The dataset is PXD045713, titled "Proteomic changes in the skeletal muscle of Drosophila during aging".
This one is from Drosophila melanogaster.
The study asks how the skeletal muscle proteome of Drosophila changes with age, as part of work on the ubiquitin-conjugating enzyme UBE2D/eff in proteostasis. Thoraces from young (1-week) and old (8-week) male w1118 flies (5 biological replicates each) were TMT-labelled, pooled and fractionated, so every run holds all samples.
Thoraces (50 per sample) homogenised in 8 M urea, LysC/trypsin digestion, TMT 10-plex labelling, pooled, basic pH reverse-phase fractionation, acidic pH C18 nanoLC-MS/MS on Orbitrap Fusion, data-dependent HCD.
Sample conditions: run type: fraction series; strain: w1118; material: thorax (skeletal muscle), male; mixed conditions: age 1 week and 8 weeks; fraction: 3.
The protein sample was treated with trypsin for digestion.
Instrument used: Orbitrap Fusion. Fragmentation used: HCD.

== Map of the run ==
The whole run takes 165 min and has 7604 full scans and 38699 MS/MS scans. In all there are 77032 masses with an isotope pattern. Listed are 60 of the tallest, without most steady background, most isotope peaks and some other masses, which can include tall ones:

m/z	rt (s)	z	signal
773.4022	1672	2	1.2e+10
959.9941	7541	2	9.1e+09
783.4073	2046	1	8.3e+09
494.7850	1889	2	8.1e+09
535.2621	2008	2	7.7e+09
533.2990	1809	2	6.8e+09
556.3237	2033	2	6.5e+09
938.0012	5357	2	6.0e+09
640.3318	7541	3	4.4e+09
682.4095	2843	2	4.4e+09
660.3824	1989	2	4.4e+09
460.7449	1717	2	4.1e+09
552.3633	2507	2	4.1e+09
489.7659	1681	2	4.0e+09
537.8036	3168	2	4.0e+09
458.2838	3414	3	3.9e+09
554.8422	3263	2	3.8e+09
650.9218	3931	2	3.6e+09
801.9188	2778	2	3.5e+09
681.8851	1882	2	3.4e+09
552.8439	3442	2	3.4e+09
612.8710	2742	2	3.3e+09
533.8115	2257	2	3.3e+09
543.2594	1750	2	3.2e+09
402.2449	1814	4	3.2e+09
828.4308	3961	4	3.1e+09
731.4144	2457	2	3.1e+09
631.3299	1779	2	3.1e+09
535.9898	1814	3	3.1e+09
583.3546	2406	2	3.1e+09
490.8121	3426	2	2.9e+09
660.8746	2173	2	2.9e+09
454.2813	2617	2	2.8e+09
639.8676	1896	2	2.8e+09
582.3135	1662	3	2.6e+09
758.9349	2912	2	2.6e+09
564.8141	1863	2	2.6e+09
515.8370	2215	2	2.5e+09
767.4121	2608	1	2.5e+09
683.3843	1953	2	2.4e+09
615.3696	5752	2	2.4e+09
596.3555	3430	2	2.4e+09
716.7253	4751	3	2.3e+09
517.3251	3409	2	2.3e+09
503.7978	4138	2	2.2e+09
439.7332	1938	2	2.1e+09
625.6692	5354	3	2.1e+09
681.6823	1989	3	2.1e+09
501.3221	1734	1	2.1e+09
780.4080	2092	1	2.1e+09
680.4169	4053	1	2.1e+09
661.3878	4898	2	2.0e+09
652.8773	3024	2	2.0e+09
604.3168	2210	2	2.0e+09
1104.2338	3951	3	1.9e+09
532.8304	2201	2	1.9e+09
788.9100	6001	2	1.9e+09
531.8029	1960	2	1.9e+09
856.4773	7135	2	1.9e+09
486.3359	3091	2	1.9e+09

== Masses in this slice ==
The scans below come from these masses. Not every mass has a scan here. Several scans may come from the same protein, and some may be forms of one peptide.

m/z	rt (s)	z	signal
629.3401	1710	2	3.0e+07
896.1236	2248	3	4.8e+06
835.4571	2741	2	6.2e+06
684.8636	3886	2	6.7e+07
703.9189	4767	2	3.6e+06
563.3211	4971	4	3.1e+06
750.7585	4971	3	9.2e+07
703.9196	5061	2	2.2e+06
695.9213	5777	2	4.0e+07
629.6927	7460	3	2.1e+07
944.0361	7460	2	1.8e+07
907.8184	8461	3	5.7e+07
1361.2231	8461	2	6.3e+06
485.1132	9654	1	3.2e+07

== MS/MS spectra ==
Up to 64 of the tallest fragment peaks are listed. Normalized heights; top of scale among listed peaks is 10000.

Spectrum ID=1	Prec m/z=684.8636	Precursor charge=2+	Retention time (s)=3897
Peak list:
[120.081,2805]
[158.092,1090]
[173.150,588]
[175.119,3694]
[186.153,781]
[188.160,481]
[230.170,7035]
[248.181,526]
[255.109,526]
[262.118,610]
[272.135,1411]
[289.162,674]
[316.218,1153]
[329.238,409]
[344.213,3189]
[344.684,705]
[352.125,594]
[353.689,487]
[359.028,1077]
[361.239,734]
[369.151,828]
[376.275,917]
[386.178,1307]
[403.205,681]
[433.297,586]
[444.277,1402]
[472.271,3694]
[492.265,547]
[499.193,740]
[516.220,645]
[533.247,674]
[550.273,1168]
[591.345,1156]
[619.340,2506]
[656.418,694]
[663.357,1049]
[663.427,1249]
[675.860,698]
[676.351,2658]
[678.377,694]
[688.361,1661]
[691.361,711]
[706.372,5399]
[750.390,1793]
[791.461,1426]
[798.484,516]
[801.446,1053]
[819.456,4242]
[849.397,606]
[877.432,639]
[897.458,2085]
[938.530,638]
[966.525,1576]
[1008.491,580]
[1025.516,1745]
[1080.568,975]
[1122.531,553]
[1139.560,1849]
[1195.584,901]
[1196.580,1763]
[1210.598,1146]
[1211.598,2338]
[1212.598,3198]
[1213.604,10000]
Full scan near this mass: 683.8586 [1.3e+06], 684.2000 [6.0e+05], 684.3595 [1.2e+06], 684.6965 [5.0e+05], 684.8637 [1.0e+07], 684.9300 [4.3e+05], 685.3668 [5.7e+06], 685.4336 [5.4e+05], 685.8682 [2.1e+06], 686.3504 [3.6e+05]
Fragment ions:
imm. F: 120.081
y(1)-NH3+: 158.092
y(1)+: 175.119
whole tag: 230.170
internal FN: 262.118
y(2)-NH3+: 272.135
y(2)+: 289.162
a(1)+: 316.218
b(1)+: 344.213
y(3)-NH3+: 386.178
y(3)+: 403.205
a(2)+: 444.277
b(2)+: 472.271
y(4)-NH3+: 533.247
y(4)+: 550.273
a(3)+: 591.345
b(3)+: 619.340
y(5)+: 663.357
parent-H2O++: 675.860
parent-NH3++: 676.351
a(4)+: 678.377
b(4)-H2O+: 688.361
b(4)+: 706.372
y(6)+: 750.390
a(5)+: 791.461
b(5)-H2O+: 801.446
b(5)+: 819.456
y(7)+: 897.458
a(6)+: 938.530
b(6)+: 966.525
y(8)-NH3+: 1008.491
y(8)+: 1025.516
b(7)+: 1080.568
Ranked matches:
  (tmt)-NQFSLFNNR, probability 99%
Source protein: tyrosinase (Q27598)

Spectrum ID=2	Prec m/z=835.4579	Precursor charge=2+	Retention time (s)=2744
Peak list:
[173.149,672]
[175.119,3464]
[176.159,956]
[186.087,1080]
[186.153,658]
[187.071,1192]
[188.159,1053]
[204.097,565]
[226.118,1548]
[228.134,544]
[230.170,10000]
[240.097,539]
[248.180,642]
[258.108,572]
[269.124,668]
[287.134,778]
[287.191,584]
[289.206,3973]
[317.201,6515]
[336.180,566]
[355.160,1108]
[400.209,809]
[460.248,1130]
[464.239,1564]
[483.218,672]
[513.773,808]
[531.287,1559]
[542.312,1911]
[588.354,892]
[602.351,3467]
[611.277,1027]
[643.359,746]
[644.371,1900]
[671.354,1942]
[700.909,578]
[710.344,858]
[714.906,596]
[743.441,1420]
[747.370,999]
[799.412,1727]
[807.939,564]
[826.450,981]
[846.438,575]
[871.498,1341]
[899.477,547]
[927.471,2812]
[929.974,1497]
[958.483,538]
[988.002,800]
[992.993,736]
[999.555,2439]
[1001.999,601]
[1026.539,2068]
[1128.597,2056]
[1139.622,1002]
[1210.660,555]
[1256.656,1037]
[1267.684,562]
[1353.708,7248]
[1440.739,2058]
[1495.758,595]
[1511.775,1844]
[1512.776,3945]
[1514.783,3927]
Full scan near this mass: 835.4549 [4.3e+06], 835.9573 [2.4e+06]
Fragment ions:
y(1)+: 175.119
internal PQ: 226.118
internal QV: 228.134
whole tag: 230.170
internal QE-H2O: 240.097
internal QE: 258.108
y(2)-NH3+: 287.134
a(1)+: 289.206
b(1)+: 317.201
internal PQE: 355.160
y(4)+: 460.248
internal PQEQ: 483.218
y(5)+: 531.287
b(3)+: 542.312
internal PQEQQ: 611.277
a(4)+: 643.359
y(6)+: 644.371
b(4)+: 671.354
internal PQEQQV: 710.344
y(7)+: 743.441
b(5)+: 799.412
parent-H2O++: 826.450
y(8)+: 871.498
a(6)+: 899.477
b(6)+: 927.471
y(9)+: 999.555
b(7)+: 1026.539
y(10)+: 1128.597
b(8)+: 1139.622
b(9)+: 1210.660
y(11)+: 1256.656
b(10)+: 1267.684
y(12)+: 1353.708
Ranked matches:
  (tmt)-SPQEQQVLAGVER, probability 99%
Source protein: Formin 3, isoform B (form3, A8JNM1)

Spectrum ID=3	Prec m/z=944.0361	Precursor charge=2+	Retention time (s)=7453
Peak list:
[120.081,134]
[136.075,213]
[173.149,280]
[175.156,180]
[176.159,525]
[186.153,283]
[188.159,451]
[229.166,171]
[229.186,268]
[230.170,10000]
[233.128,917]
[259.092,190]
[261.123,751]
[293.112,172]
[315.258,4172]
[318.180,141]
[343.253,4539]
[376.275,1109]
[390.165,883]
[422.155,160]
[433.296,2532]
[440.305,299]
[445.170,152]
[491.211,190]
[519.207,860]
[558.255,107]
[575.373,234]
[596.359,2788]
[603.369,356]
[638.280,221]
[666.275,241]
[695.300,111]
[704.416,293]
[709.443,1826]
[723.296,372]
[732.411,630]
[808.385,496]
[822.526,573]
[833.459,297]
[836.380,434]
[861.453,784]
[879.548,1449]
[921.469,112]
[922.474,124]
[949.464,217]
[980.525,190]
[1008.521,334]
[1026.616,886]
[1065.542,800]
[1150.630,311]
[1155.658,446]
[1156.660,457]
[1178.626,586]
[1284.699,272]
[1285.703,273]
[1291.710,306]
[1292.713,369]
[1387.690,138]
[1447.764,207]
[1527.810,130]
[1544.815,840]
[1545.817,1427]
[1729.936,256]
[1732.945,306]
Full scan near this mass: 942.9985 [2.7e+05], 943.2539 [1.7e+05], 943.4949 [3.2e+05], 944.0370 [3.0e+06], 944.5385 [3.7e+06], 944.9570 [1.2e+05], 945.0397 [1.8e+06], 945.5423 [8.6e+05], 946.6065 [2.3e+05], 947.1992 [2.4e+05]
Fragment ions:
imm. F: 120.081
imm. Y: 136.075
whole tag: 230.170
internal PY-CO: 233.128
internal EE: 259.092
internal PY: 261.123
internal YE: 293.112
a(1)+: 315.258
internal FGL: 318.180
b(1)+: 343.253
y(1)+: 376.275
internal PYE: 390.165
internal YEE: 422.155
y(2)+: 433.296
b(2)+: 440.305
internal PYEE: 519.207
a(3)+: 575.373
y(3)+: 596.359
b(3)+: 603.369
internal PYEEF: 666.275
a(4)+: 704.416
y(4)+: 709.443
internal PYEEFG: 723.296
b(4)+: 732.411
y(5)+: 822.526
a(5)+: 833.459
b(5)+: 861.453
y(6)+: 879.548
a(6)+: 980.525
b(6)+: 1008.521
y(7)+: 1026.616
b(7)+: 1065.542
a(8)+: 1150.630
y(8)+: 1155.658
y(8)+ M+1: 1156.660
b(8)+: 1178.626
y(9)+: 1284.699
y(9)+ M+1: 1285.703
b(9)+: 1291.710
b(9)+ M+1: 1292.713
y(10)+: 1447.764
y(11)+: 1544.815
y(11)+ M+1: 1545.817
Ranked matches:
  (tmt)-LPYEEFGLLYGK(tmt), probability 99%
Source protein: Scavenger receptor class B member 1 (emp, Q8IGY0)

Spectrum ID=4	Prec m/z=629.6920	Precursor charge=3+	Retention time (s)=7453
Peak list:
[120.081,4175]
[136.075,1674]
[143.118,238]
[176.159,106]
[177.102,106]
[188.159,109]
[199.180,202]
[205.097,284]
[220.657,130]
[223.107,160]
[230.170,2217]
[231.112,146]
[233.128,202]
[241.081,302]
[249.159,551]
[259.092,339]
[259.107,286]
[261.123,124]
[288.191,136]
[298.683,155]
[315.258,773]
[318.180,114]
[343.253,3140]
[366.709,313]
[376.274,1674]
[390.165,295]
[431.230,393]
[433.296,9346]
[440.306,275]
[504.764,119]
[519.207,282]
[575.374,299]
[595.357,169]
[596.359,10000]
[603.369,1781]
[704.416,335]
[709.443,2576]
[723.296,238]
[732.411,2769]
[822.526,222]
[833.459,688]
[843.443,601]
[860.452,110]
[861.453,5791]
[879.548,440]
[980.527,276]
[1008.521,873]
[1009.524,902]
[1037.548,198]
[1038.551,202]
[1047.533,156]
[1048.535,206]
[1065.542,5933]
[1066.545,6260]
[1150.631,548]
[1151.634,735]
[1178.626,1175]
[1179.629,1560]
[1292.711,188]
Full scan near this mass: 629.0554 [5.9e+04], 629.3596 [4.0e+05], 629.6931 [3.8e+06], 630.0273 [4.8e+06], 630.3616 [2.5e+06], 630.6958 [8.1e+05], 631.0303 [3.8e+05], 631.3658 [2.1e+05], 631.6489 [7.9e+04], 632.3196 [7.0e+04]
The same neutral mass as scan 3, in a different charge state and at about the same time. The peaks in common include scan 3's b(7)+, b(8)+, y(1)+, y(2)+, y(3)+, y(4)+, y(5)+ and y(6)+.
Fragment ions:
imm. F: 120.081
imm. Y: 136.075
internal FG-CO: 177.102
internal FG: 205.097
whole tag: 230.170
internal PY-CO: 233.128
internal EE-H2O: 241.081
internal EE: 259.092
internal PY: 261.123
y(3)++: 298.683
a(1)+: 315.258
internal FGL: 318.180
b(1)+: 343.253
y(1)+: 376.274
internal PYE: 390.165
y(2)+: 433.296
b(2)+: 440.306
internal PYEE: 519.207
a(3)+: 575.374
y(3)+: 596.359
b(3)+: 603.369
a(4)+: 704.416
y(4)+: 709.443
internal PYEEFG: 723.296
b(4)+: 732.411
y(5)+: 822.526
a(5)+: 833.459
b(5)-H2O+: 843.443
b(5)+: 861.453
y(6)+: 879.548
a(6)+: 980.527
b(6)+: 1008.521
b(6)+ M+1: 1009.524
a(7)+: 1037.548
a(7)+ M+1: 1038.551
b(7)-H2O+: 1047.533
b(7)+: 1065.542
b(7)+ M+1: 1066.545
a(8)+: 1150.631
a(8)+ M+1: 1151.634
b(8)+: 1178.626
b(8)+ M+1: 1179.629
Ranked matches:
  (tmt)-LPYEEFGLLYGK(tmt), probability 99%
Source protein: Scavenger receptor class B member 1 (emp, Q8IGY0)

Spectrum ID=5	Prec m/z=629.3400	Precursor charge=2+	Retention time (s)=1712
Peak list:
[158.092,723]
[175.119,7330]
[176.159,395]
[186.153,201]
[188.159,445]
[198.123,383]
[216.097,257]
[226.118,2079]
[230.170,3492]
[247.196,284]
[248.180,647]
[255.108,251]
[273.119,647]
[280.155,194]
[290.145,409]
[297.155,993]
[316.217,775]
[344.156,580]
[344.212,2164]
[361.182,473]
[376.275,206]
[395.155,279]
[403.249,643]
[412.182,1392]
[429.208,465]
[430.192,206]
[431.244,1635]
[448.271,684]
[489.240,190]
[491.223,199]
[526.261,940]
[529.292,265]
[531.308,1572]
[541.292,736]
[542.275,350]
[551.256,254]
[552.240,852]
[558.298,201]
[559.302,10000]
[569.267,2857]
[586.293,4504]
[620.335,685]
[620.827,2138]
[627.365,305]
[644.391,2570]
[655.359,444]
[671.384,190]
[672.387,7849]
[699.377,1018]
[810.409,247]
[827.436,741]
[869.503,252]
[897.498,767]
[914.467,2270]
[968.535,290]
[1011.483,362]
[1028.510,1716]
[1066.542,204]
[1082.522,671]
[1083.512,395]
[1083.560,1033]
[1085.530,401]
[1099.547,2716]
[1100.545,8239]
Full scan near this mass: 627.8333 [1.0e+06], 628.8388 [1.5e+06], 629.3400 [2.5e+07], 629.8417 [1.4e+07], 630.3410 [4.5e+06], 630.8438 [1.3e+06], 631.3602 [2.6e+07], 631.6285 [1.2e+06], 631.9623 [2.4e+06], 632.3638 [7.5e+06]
Fragment ions:
y(1)-NH3+: 158.092
y(1)+: 175.119
internal PQ-CO: 198.123
internal SQ: 216.097
internal PQ: 226.118
whole tag: 230.170
y(2)-NH3+: 273.119
y(2)+: 290.145
internal PQA: 297.155
a(1)+: 316.217
y(3)-NH3+: 344.156
b(1)+: 344.212
y(3)+: 361.182
a(2)+: 403.249
internal PQAD: 412.182
b(2)+: 431.244
y(4)+: 489.240
a(3)+: 531.308
b(3)-H2O+: 541.292
b(3)-NH3+: 542.275
b(3)+: 559.302
y(5)-NH3+: 569.267
y(5)+: 586.293
parent-H2O++: 620.335
parent-NH3++: 620.827
a(4)+: 644.391
b(4)-NH3+: 655.359
b(4)+: 672.387
y(6)+: 699.377
y(7)-NH3+: 810.409
y(7)+: 827.436
a(6)+: 869.503
b(6)+: 897.498
y(8)+: 914.467
b(7)+: 968.535
b(8)-NH3+: 1066.542
b(8)+: 1083.560
Ranked matches:
  (tmt)-NSQIPQADR, probability 99%
Source protein: Aminopeptidase (CG11955, Q95SR0)

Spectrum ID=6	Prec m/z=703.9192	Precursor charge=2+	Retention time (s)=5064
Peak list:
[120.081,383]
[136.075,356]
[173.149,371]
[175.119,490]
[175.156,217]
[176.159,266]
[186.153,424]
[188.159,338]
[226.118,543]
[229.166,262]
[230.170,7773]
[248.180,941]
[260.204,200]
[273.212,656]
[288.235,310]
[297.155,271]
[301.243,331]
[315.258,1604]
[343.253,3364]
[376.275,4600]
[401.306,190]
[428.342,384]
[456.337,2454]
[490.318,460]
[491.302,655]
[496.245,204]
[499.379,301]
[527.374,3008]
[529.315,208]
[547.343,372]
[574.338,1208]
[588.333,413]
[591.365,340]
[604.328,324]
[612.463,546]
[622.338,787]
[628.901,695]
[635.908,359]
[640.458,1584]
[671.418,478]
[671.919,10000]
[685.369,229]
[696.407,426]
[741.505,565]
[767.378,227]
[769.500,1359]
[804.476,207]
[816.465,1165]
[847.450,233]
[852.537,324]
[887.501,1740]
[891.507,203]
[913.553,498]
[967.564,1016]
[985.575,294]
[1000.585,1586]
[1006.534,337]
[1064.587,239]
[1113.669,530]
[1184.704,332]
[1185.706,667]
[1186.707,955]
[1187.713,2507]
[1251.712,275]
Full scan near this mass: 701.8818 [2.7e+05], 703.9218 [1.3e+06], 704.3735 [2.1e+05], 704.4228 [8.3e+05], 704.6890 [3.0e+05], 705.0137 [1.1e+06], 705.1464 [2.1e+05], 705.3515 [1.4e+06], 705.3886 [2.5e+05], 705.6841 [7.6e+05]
Fragment ions:
whole tag: 230.170
a(1)+: 315.258
b(1)+: 343.253
y(1)+: 376.275
a(2)+: 428.342
b(2)+: 456.337
y(2)+: 491.302
a(3)+: 499.379
b(3)+: 527.374
y(3)-CH4SO+: 574.338
a(4)+: 612.463
b(4)+: 640.458
parent-CH4SO++: 671.919
a(5)+: 741.505
y(4)+: 767.378
b(5)+: 769.500
y(5)-CH4SO+: 816.465
b(6)-CH4SO+: 852.537
y(6)-CH4SO+: 887.501
b(7)-CH4SO+: 967.564
y(7)-CH4SO+: 1000.585
y(7)+: 1064.587
Ranked matches:
  (tmt)-LLAIEM(ox)DK(tmt), probability 99%
Source protein: tyrosinase (Q27598)

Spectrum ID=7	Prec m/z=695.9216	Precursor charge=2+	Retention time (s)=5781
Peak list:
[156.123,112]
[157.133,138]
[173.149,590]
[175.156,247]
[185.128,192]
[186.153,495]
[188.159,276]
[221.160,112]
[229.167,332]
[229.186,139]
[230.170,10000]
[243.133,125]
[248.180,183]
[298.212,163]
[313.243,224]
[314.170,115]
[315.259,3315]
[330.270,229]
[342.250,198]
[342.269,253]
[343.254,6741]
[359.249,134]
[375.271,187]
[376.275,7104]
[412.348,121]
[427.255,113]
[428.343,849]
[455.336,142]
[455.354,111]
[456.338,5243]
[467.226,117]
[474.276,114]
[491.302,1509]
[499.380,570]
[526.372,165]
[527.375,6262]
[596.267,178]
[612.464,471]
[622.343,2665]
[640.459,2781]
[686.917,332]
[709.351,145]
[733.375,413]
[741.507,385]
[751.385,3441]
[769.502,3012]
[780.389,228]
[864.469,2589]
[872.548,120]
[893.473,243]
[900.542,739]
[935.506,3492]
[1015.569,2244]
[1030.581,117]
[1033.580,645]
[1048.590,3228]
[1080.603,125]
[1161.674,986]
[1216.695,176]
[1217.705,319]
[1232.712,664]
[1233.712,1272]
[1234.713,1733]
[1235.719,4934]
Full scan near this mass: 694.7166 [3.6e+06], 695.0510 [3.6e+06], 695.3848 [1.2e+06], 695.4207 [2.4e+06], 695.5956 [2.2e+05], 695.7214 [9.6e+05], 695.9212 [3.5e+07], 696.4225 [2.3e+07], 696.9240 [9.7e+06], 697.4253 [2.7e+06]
Relative to scan 6, the neutral mass is about 16.00 Da lighter. Shared peaks include that scan's b(1)+, b(2)+, b(3)+, b(4)+, b(5)+, y(1)+ and y(2)+. Shifted by that mass: scan 6's y(4)+ to 751.385, y(7)+ to 1048.590.
Fragment ions:
internal LA-CO: 157.133
internal LA: 185.128
whole tag: 230.170
internal IE: 243.133
internal LAI: 298.212
internal AIE: 314.170
a(1)+: 315.259
b(1)+: 343.254
y(1)-NH3+: 359.249
y(1)+: 376.275
internal LAIE: 427.255
a(2)+: 428.343
b(2)+: 456.338
y(2)-NH3+: 474.276
y(2)+: 491.302
a(3)+: 499.380
b(3)+: 527.375
a(4)+: 612.464
y(3)+: 622.343
b(4)+: 640.459
parent-H2O++: 686.917
y(4)-H2O+: 733.375
a(5)+: 741.507
y(4)+: 751.385
b(5)+: 769.502
y(5)+: 864.469
a(6)+: 872.548
b(6)+: 900.542
y(6)+: 935.506
b(7)+: 1015.569
y(7)-H2O+: 1030.581
y(7)+: 1048.590
Ranked matches:
  (tmt)-LLAIEMDK(tmt), probability 99%
Source protein: tyrosinase (Q27598)

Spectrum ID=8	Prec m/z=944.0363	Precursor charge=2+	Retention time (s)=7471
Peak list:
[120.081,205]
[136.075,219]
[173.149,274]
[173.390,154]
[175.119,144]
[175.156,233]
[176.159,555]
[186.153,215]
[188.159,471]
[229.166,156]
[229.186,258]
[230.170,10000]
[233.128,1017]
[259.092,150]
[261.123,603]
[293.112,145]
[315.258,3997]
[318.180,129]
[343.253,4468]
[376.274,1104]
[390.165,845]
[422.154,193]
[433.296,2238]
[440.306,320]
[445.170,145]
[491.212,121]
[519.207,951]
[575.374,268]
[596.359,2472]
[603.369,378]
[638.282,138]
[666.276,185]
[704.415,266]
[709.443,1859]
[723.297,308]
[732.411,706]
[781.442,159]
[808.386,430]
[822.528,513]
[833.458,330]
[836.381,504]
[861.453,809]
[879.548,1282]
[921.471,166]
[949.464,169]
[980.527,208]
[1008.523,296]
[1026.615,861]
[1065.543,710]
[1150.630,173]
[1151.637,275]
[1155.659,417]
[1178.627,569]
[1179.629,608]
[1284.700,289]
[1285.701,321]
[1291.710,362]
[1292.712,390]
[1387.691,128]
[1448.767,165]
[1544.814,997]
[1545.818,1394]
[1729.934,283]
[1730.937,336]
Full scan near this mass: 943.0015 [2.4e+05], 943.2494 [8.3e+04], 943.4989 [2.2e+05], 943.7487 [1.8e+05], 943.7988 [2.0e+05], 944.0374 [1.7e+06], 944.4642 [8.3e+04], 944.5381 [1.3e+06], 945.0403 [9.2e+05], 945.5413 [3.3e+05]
The same precursor as scan 3 and at about the same time. The peaks in common include that scan's y(3)+, y(4)+, y(5)+, y(6)+, y(7)+, y(8)+, y(9)+ and y(11)+.
Fragment ions:
imm. F: 120.081
imm. Y: 136.075
whole tag: 230.170
internal PY-CO: 233.128
internal EE: 259.092
internal PY: 261.123
internal YE: 293.112
a(1)+: 315.258
internal FGL: 318.180
b(1)+: 343.253
y(1)+: 376.274
internal PYE: 390.165
internal YEE: 422.154
y(2)+: 433.296
b(2)+: 440.306
internal PYEE: 519.207
a(3)+: 575.374
y(3)+: 596.359
b(3)+: 603.369
internal PYEEF: 666.276
a(4)+: 704.415
y(4)+: 709.443
internal PYEEFG: 723.297
b(4)+: 732.411
y(5)+: 822.528
a(5)+: 833.458
b(5)+: 861.453
y(6)+: 879.548
a(6)+: 980.527
b(6)+: 1008.523
y(7)+: 1026.615
b(7)+: 1065.543
a(8)+: 1150.630
y(8)+: 1155.659
b(8)+: 1178.627
b(8)+ M+1: 1179.629
y(9)+: 1284.700
y(9)+ M+1: 1285.701
b(9)+: 1291.710
b(9)+ M+1: 1292.712
y(11)+: 1544.814
y(11)+ M+1: 1545.818
Ranked matches:
  (tmt)-LPYEEFGLLYGK(tmt), probability 99%
Source protein: Scavenger receptor class B member 1 (emp, Q8IGY0)

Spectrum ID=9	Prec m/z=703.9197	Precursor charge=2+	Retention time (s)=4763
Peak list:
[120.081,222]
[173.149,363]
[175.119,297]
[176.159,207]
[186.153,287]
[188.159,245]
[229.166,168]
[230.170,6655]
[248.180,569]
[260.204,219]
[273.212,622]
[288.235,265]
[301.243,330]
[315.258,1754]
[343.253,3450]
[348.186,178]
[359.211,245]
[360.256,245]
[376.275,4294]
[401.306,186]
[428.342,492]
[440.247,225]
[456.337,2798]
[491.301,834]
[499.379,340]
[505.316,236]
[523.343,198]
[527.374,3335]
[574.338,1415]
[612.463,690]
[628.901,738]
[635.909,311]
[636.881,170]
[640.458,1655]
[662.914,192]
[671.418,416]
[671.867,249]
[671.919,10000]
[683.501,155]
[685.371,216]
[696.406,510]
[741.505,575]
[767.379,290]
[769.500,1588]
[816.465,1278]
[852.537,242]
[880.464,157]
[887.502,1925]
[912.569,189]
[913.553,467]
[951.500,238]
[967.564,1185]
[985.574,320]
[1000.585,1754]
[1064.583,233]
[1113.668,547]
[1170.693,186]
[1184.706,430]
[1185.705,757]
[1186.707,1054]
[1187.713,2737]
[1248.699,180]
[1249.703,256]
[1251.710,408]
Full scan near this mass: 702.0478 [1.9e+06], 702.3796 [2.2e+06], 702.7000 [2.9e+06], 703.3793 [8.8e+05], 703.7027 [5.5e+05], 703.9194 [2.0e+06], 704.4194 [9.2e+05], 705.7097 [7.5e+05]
Same precursor as scan 6, but 5 min earlier. Recurring here: scan 6's b(2)+, b(3)+, b(4)+, b(5)+, y(1)+, y(2)+, y(4)+ and y(7)+.
Fragment ions:
whole tag: 230.170
a(1)+: 315.258
b(1)+: 343.253
y(1)+: 376.275
a(2)+: 428.342
b(2)+: 456.337
y(2)+: 491.301
a(3)+: 499.379
b(3)+: 527.374
y(3)-CH4SO+: 574.338
a(4)+: 612.463
b(4)+: 640.458
parent-CH4SO++: 671.919
a(5)+: 741.505
y(4)+: 767.379
b(5)+: 769.500
y(5)-CH4SO+: 816.465
b(6)-CH4SO+: 852.537
y(5)+: 880.464
y(6)-CH4SO+: 887.502
y(6)+: 951.500
b(7)-CH4SO+: 967.564
y(7)-CH4SO+: 1000.585
y(7)+: 1064.583
Ranked matches:
  (tmt)-LLAIEM(ox)DK(tmt), probability 99%
Source protein: tyrosinase (Q27598)

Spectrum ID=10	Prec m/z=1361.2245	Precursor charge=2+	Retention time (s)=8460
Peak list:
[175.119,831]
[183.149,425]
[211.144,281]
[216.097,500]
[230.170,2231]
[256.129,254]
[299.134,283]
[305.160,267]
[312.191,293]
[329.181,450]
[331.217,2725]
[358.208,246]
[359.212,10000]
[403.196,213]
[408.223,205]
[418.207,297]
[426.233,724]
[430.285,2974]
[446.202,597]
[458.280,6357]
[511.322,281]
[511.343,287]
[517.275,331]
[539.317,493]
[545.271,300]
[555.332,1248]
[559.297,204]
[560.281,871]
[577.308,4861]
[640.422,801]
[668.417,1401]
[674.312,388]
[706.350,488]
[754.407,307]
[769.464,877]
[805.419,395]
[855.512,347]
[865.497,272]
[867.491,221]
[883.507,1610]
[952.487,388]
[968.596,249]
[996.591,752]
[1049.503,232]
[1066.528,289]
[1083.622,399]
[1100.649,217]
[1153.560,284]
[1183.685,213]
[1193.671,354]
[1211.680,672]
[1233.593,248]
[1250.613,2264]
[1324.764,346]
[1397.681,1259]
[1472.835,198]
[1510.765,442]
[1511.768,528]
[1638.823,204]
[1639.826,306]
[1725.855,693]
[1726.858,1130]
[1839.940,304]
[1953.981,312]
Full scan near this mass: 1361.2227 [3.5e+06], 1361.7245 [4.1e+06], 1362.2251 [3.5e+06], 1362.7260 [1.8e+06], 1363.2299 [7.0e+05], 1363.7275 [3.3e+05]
Fragment ions:
y(1)+: 175.119
internal PI-CO: 183.149
internal PI: 211.144
internal TN: 216.097
whole tag: 230.170
internal PSA: 256.129
internal PSN: 299.134
y(2)-NH3+: 305.160
internal PIT: 312.191
internal ITN: 329.181
a(1)+: 331.217
b(1)+: 359.212
internal PSAF: 403.196
internal PITN: 426.233
a(2)+: 430.285
internal FPSN: 446.202
b(2)+: 458.280
internal PITNI: 539.317
internal PSNFV: 545.271
b(3)+: 555.332
y(5)-H2O+: 559.297
y(5)-NH3+: 560.281
y(5)+: 577.308
a(4)+: 640.422
b(4)+: 668.417
internal PSNFVE: 674.312
y(6)+: 706.350
b(5)+: 769.464
y(7)+: 805.419
a(6)+: 855.512
b(6)-H2O+: 865.497
b(6)+: 883.507
y(8)+: 952.487
a(7)+: 968.596
b(7)+: 996.591
y(9)-NH3+: 1049.503
y(9)+: 1066.528
b(8)+: 1083.622
y(10)+: 1153.560
a(9)+: 1183.685
b(9)-H2O+: 1193.671
b(9)+: 1211.680
y(11)-NH3+: 1233.593
y(11)+: 1250.613
b(10)+: 1324.764
y(12)+: 1397.681
y(13)+: 1510.765
y(13)+ M+1: 1511.768
y(14)+: 1638.823
y(14)+ M+1: 1639.826
y(15)+: 1725.855
y(15)+ M+1: 1726.858
Ranked matches:
  (tmt)-EVPITNISQIFPSNFVEPSAFR, probability 99%
Source protein: tyrosinase (Q27598)

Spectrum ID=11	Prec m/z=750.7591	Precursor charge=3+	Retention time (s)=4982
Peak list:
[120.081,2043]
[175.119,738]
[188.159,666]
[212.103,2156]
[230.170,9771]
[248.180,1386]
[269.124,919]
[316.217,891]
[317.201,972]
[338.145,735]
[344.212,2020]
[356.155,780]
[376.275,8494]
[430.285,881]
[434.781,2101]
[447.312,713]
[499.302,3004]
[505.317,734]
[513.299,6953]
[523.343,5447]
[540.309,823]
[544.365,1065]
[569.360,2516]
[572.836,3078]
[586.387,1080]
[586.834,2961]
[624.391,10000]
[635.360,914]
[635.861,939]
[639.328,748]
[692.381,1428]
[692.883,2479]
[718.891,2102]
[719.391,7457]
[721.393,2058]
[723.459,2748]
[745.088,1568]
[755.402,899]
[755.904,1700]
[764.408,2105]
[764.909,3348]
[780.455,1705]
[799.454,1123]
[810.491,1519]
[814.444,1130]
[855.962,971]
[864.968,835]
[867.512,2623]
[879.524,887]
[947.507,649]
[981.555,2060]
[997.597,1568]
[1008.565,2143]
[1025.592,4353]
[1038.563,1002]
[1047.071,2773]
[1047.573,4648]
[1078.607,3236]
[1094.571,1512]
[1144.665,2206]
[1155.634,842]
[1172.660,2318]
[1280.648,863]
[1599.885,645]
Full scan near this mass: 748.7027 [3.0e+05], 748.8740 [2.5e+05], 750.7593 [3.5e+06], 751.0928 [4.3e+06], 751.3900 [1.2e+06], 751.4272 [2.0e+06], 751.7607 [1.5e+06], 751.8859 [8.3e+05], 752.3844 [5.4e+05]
Fragment ions:
imm. F: 120.081
internal PN: 212.103
whole tag: 230.170
internal PNG: 269.124
b(1)+: 317.201
internal PNGS: 356.155
y(1)+: 376.275
b(2)+: 430.285
b(7)++: 513.299
y(2)+: 523.343
b(3)-NH3+: 569.360
b(3)+: 586.387
b(8)++: 586.834
y(3)+: 624.391
b(9)++: 635.360
b(9)++ M+1: 635.861
b(10)++: 692.381
y(4)+: 723.459
parent-NH3+++: 745.088
b(12)-H2O++: 755.402
b(12)++: 764.408
b(12)++ M+1: 764.909
b(5)-NH3+: 780.455
y(5)+: 810.491
y(6)+: 867.512
b(6)-NH3+: 879.524
y(7)+: 981.555
a(7)+: 997.597
b(7)-NH3+: 1008.565
b(7)+: 1025.592
y(8)+: 1078.607
a(8)+: 1144.665
b(8)-NH3+: 1155.634
b(8)+: 1172.660
Ranked matches:
  (tmt)-SLRPNVEFPNGSVTFK(tmt), probability 99%
Source protein: GEO09167p1 (Nph, Q9VAC4)

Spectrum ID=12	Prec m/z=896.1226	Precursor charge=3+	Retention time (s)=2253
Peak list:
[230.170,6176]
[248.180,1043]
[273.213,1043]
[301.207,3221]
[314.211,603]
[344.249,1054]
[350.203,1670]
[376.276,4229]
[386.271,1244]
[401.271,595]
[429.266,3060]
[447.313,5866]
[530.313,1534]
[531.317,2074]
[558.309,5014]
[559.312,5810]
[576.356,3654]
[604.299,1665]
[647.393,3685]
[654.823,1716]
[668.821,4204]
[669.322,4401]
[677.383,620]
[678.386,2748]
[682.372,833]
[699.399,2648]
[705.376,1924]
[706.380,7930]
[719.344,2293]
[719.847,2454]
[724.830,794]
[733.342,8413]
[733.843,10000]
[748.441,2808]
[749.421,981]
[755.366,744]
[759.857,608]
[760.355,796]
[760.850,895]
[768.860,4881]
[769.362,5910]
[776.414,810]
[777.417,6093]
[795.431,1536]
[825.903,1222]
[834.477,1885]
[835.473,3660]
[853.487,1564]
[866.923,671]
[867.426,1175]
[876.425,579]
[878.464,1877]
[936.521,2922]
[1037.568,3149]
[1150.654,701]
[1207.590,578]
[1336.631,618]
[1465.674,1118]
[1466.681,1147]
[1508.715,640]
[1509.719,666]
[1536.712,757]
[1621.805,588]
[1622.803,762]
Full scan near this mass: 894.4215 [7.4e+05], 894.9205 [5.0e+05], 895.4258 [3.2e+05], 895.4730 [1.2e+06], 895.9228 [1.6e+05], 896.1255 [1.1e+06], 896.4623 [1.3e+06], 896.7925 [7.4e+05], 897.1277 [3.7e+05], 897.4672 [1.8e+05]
Fragment ions:
whole tag: 230.170
b(4)++: 350.203
y(1)+: 376.276
b(1)+: 386.271
y(2)+: 447.313
y(3)+: 576.356
b(9)++: 604.299
y(4)+: 647.393
b(10)++: 668.821
b(10)++ M+1: 669.322
b(4)-NH3+: 682.372
b(4)+: 699.399
b(11)-NH3++: 724.830
b(11)++: 733.342
b(11)++ M+1: 733.843
y(5)+: 748.441
b(12)-H2O++: 759.857
b(12)-H2O++ M+1: 760.355
b(12)++: 768.860
b(12)++ M+1: 769.362
y(6)+: 835.473
b(14)-H2O++: 866.923
b(14)-H2O++ M+1: 867.426
y(7)+: 936.521
y(8)+: 1037.568
y(9)+: 1150.654
b(9)+: 1207.590
b(10)+: 1336.631
b(11)+: 1465.674
b(11)+ M+1: 1466.681
a(12)+: 1508.715
a(12)+ M+1: 1509.719
b(12)+: 1536.712
Ranked matches:
  (tmt)-RPTDYSSGNEEALTTSTAEAK(tmt), probability 99%
Source protein: Formin 3, isoform B (form3, A8JNM1)

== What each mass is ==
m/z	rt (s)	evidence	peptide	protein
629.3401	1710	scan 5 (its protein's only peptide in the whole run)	(tmt)-NSQIPQADR	Aminopeptidase (Q95SR0) (rests on one peptide)
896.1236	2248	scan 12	(tmt)-RPTDYSSGNEEALTTSTAEAK(tmt)	form3
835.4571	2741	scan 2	(tmt)-SPQEQQVLAGVER	form3
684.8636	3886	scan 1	(tmt)-NQFSLFNNR	tyrosinase (Q27598)
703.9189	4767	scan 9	(tmt)-LLAIEM(ox)DK(tmt)	tyrosinase (Q27598)
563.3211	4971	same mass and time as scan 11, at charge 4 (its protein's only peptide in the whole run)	(tmt)-SLRPNVEFPNGSVTFK(tmt)	Nph (rests on one peptide)
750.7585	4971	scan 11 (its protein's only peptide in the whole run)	(tmt)-SLRPNVEFPNGSVTFK(tmt)	Nph (rests on one peptide)
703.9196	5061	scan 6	(tmt)-LLAIEM(ox)DK(tmt)	tyrosinase (Q27598)
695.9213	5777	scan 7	(tmt)-LLAIEMDK(tmt)	tyrosinase (Q27598)
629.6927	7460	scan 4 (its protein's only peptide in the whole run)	(tmt)-LPYEEFGLLYGK(tmt)	emp (rests on one peptide)
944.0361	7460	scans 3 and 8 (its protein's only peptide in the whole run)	(tmt)-LPYEEFGLLYGK(tmt)	emp (rests on one peptide)
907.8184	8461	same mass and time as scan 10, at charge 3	(tmt)-EVPITNISQIFPSNFVEPSAFR	tyrosinase (Q27598)
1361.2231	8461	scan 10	(tmt)-EVPITNISQIFPSNFVEPSAFR	tyrosinase (Q27598)
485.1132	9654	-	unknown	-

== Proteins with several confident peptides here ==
- Scans 1, 6, 7, 9 and 10: 3 peptides of tyrosinase (Q27598). These scans cover residues 82-90, 143-164 and 529-536 of its 690 residues.
- Scans 2 and 12: 2 peptides of Formin 3, isoform B (form3, A8JNM1). These scans cover residues 1313-1333 and 1537-1549 of its 1717 residues.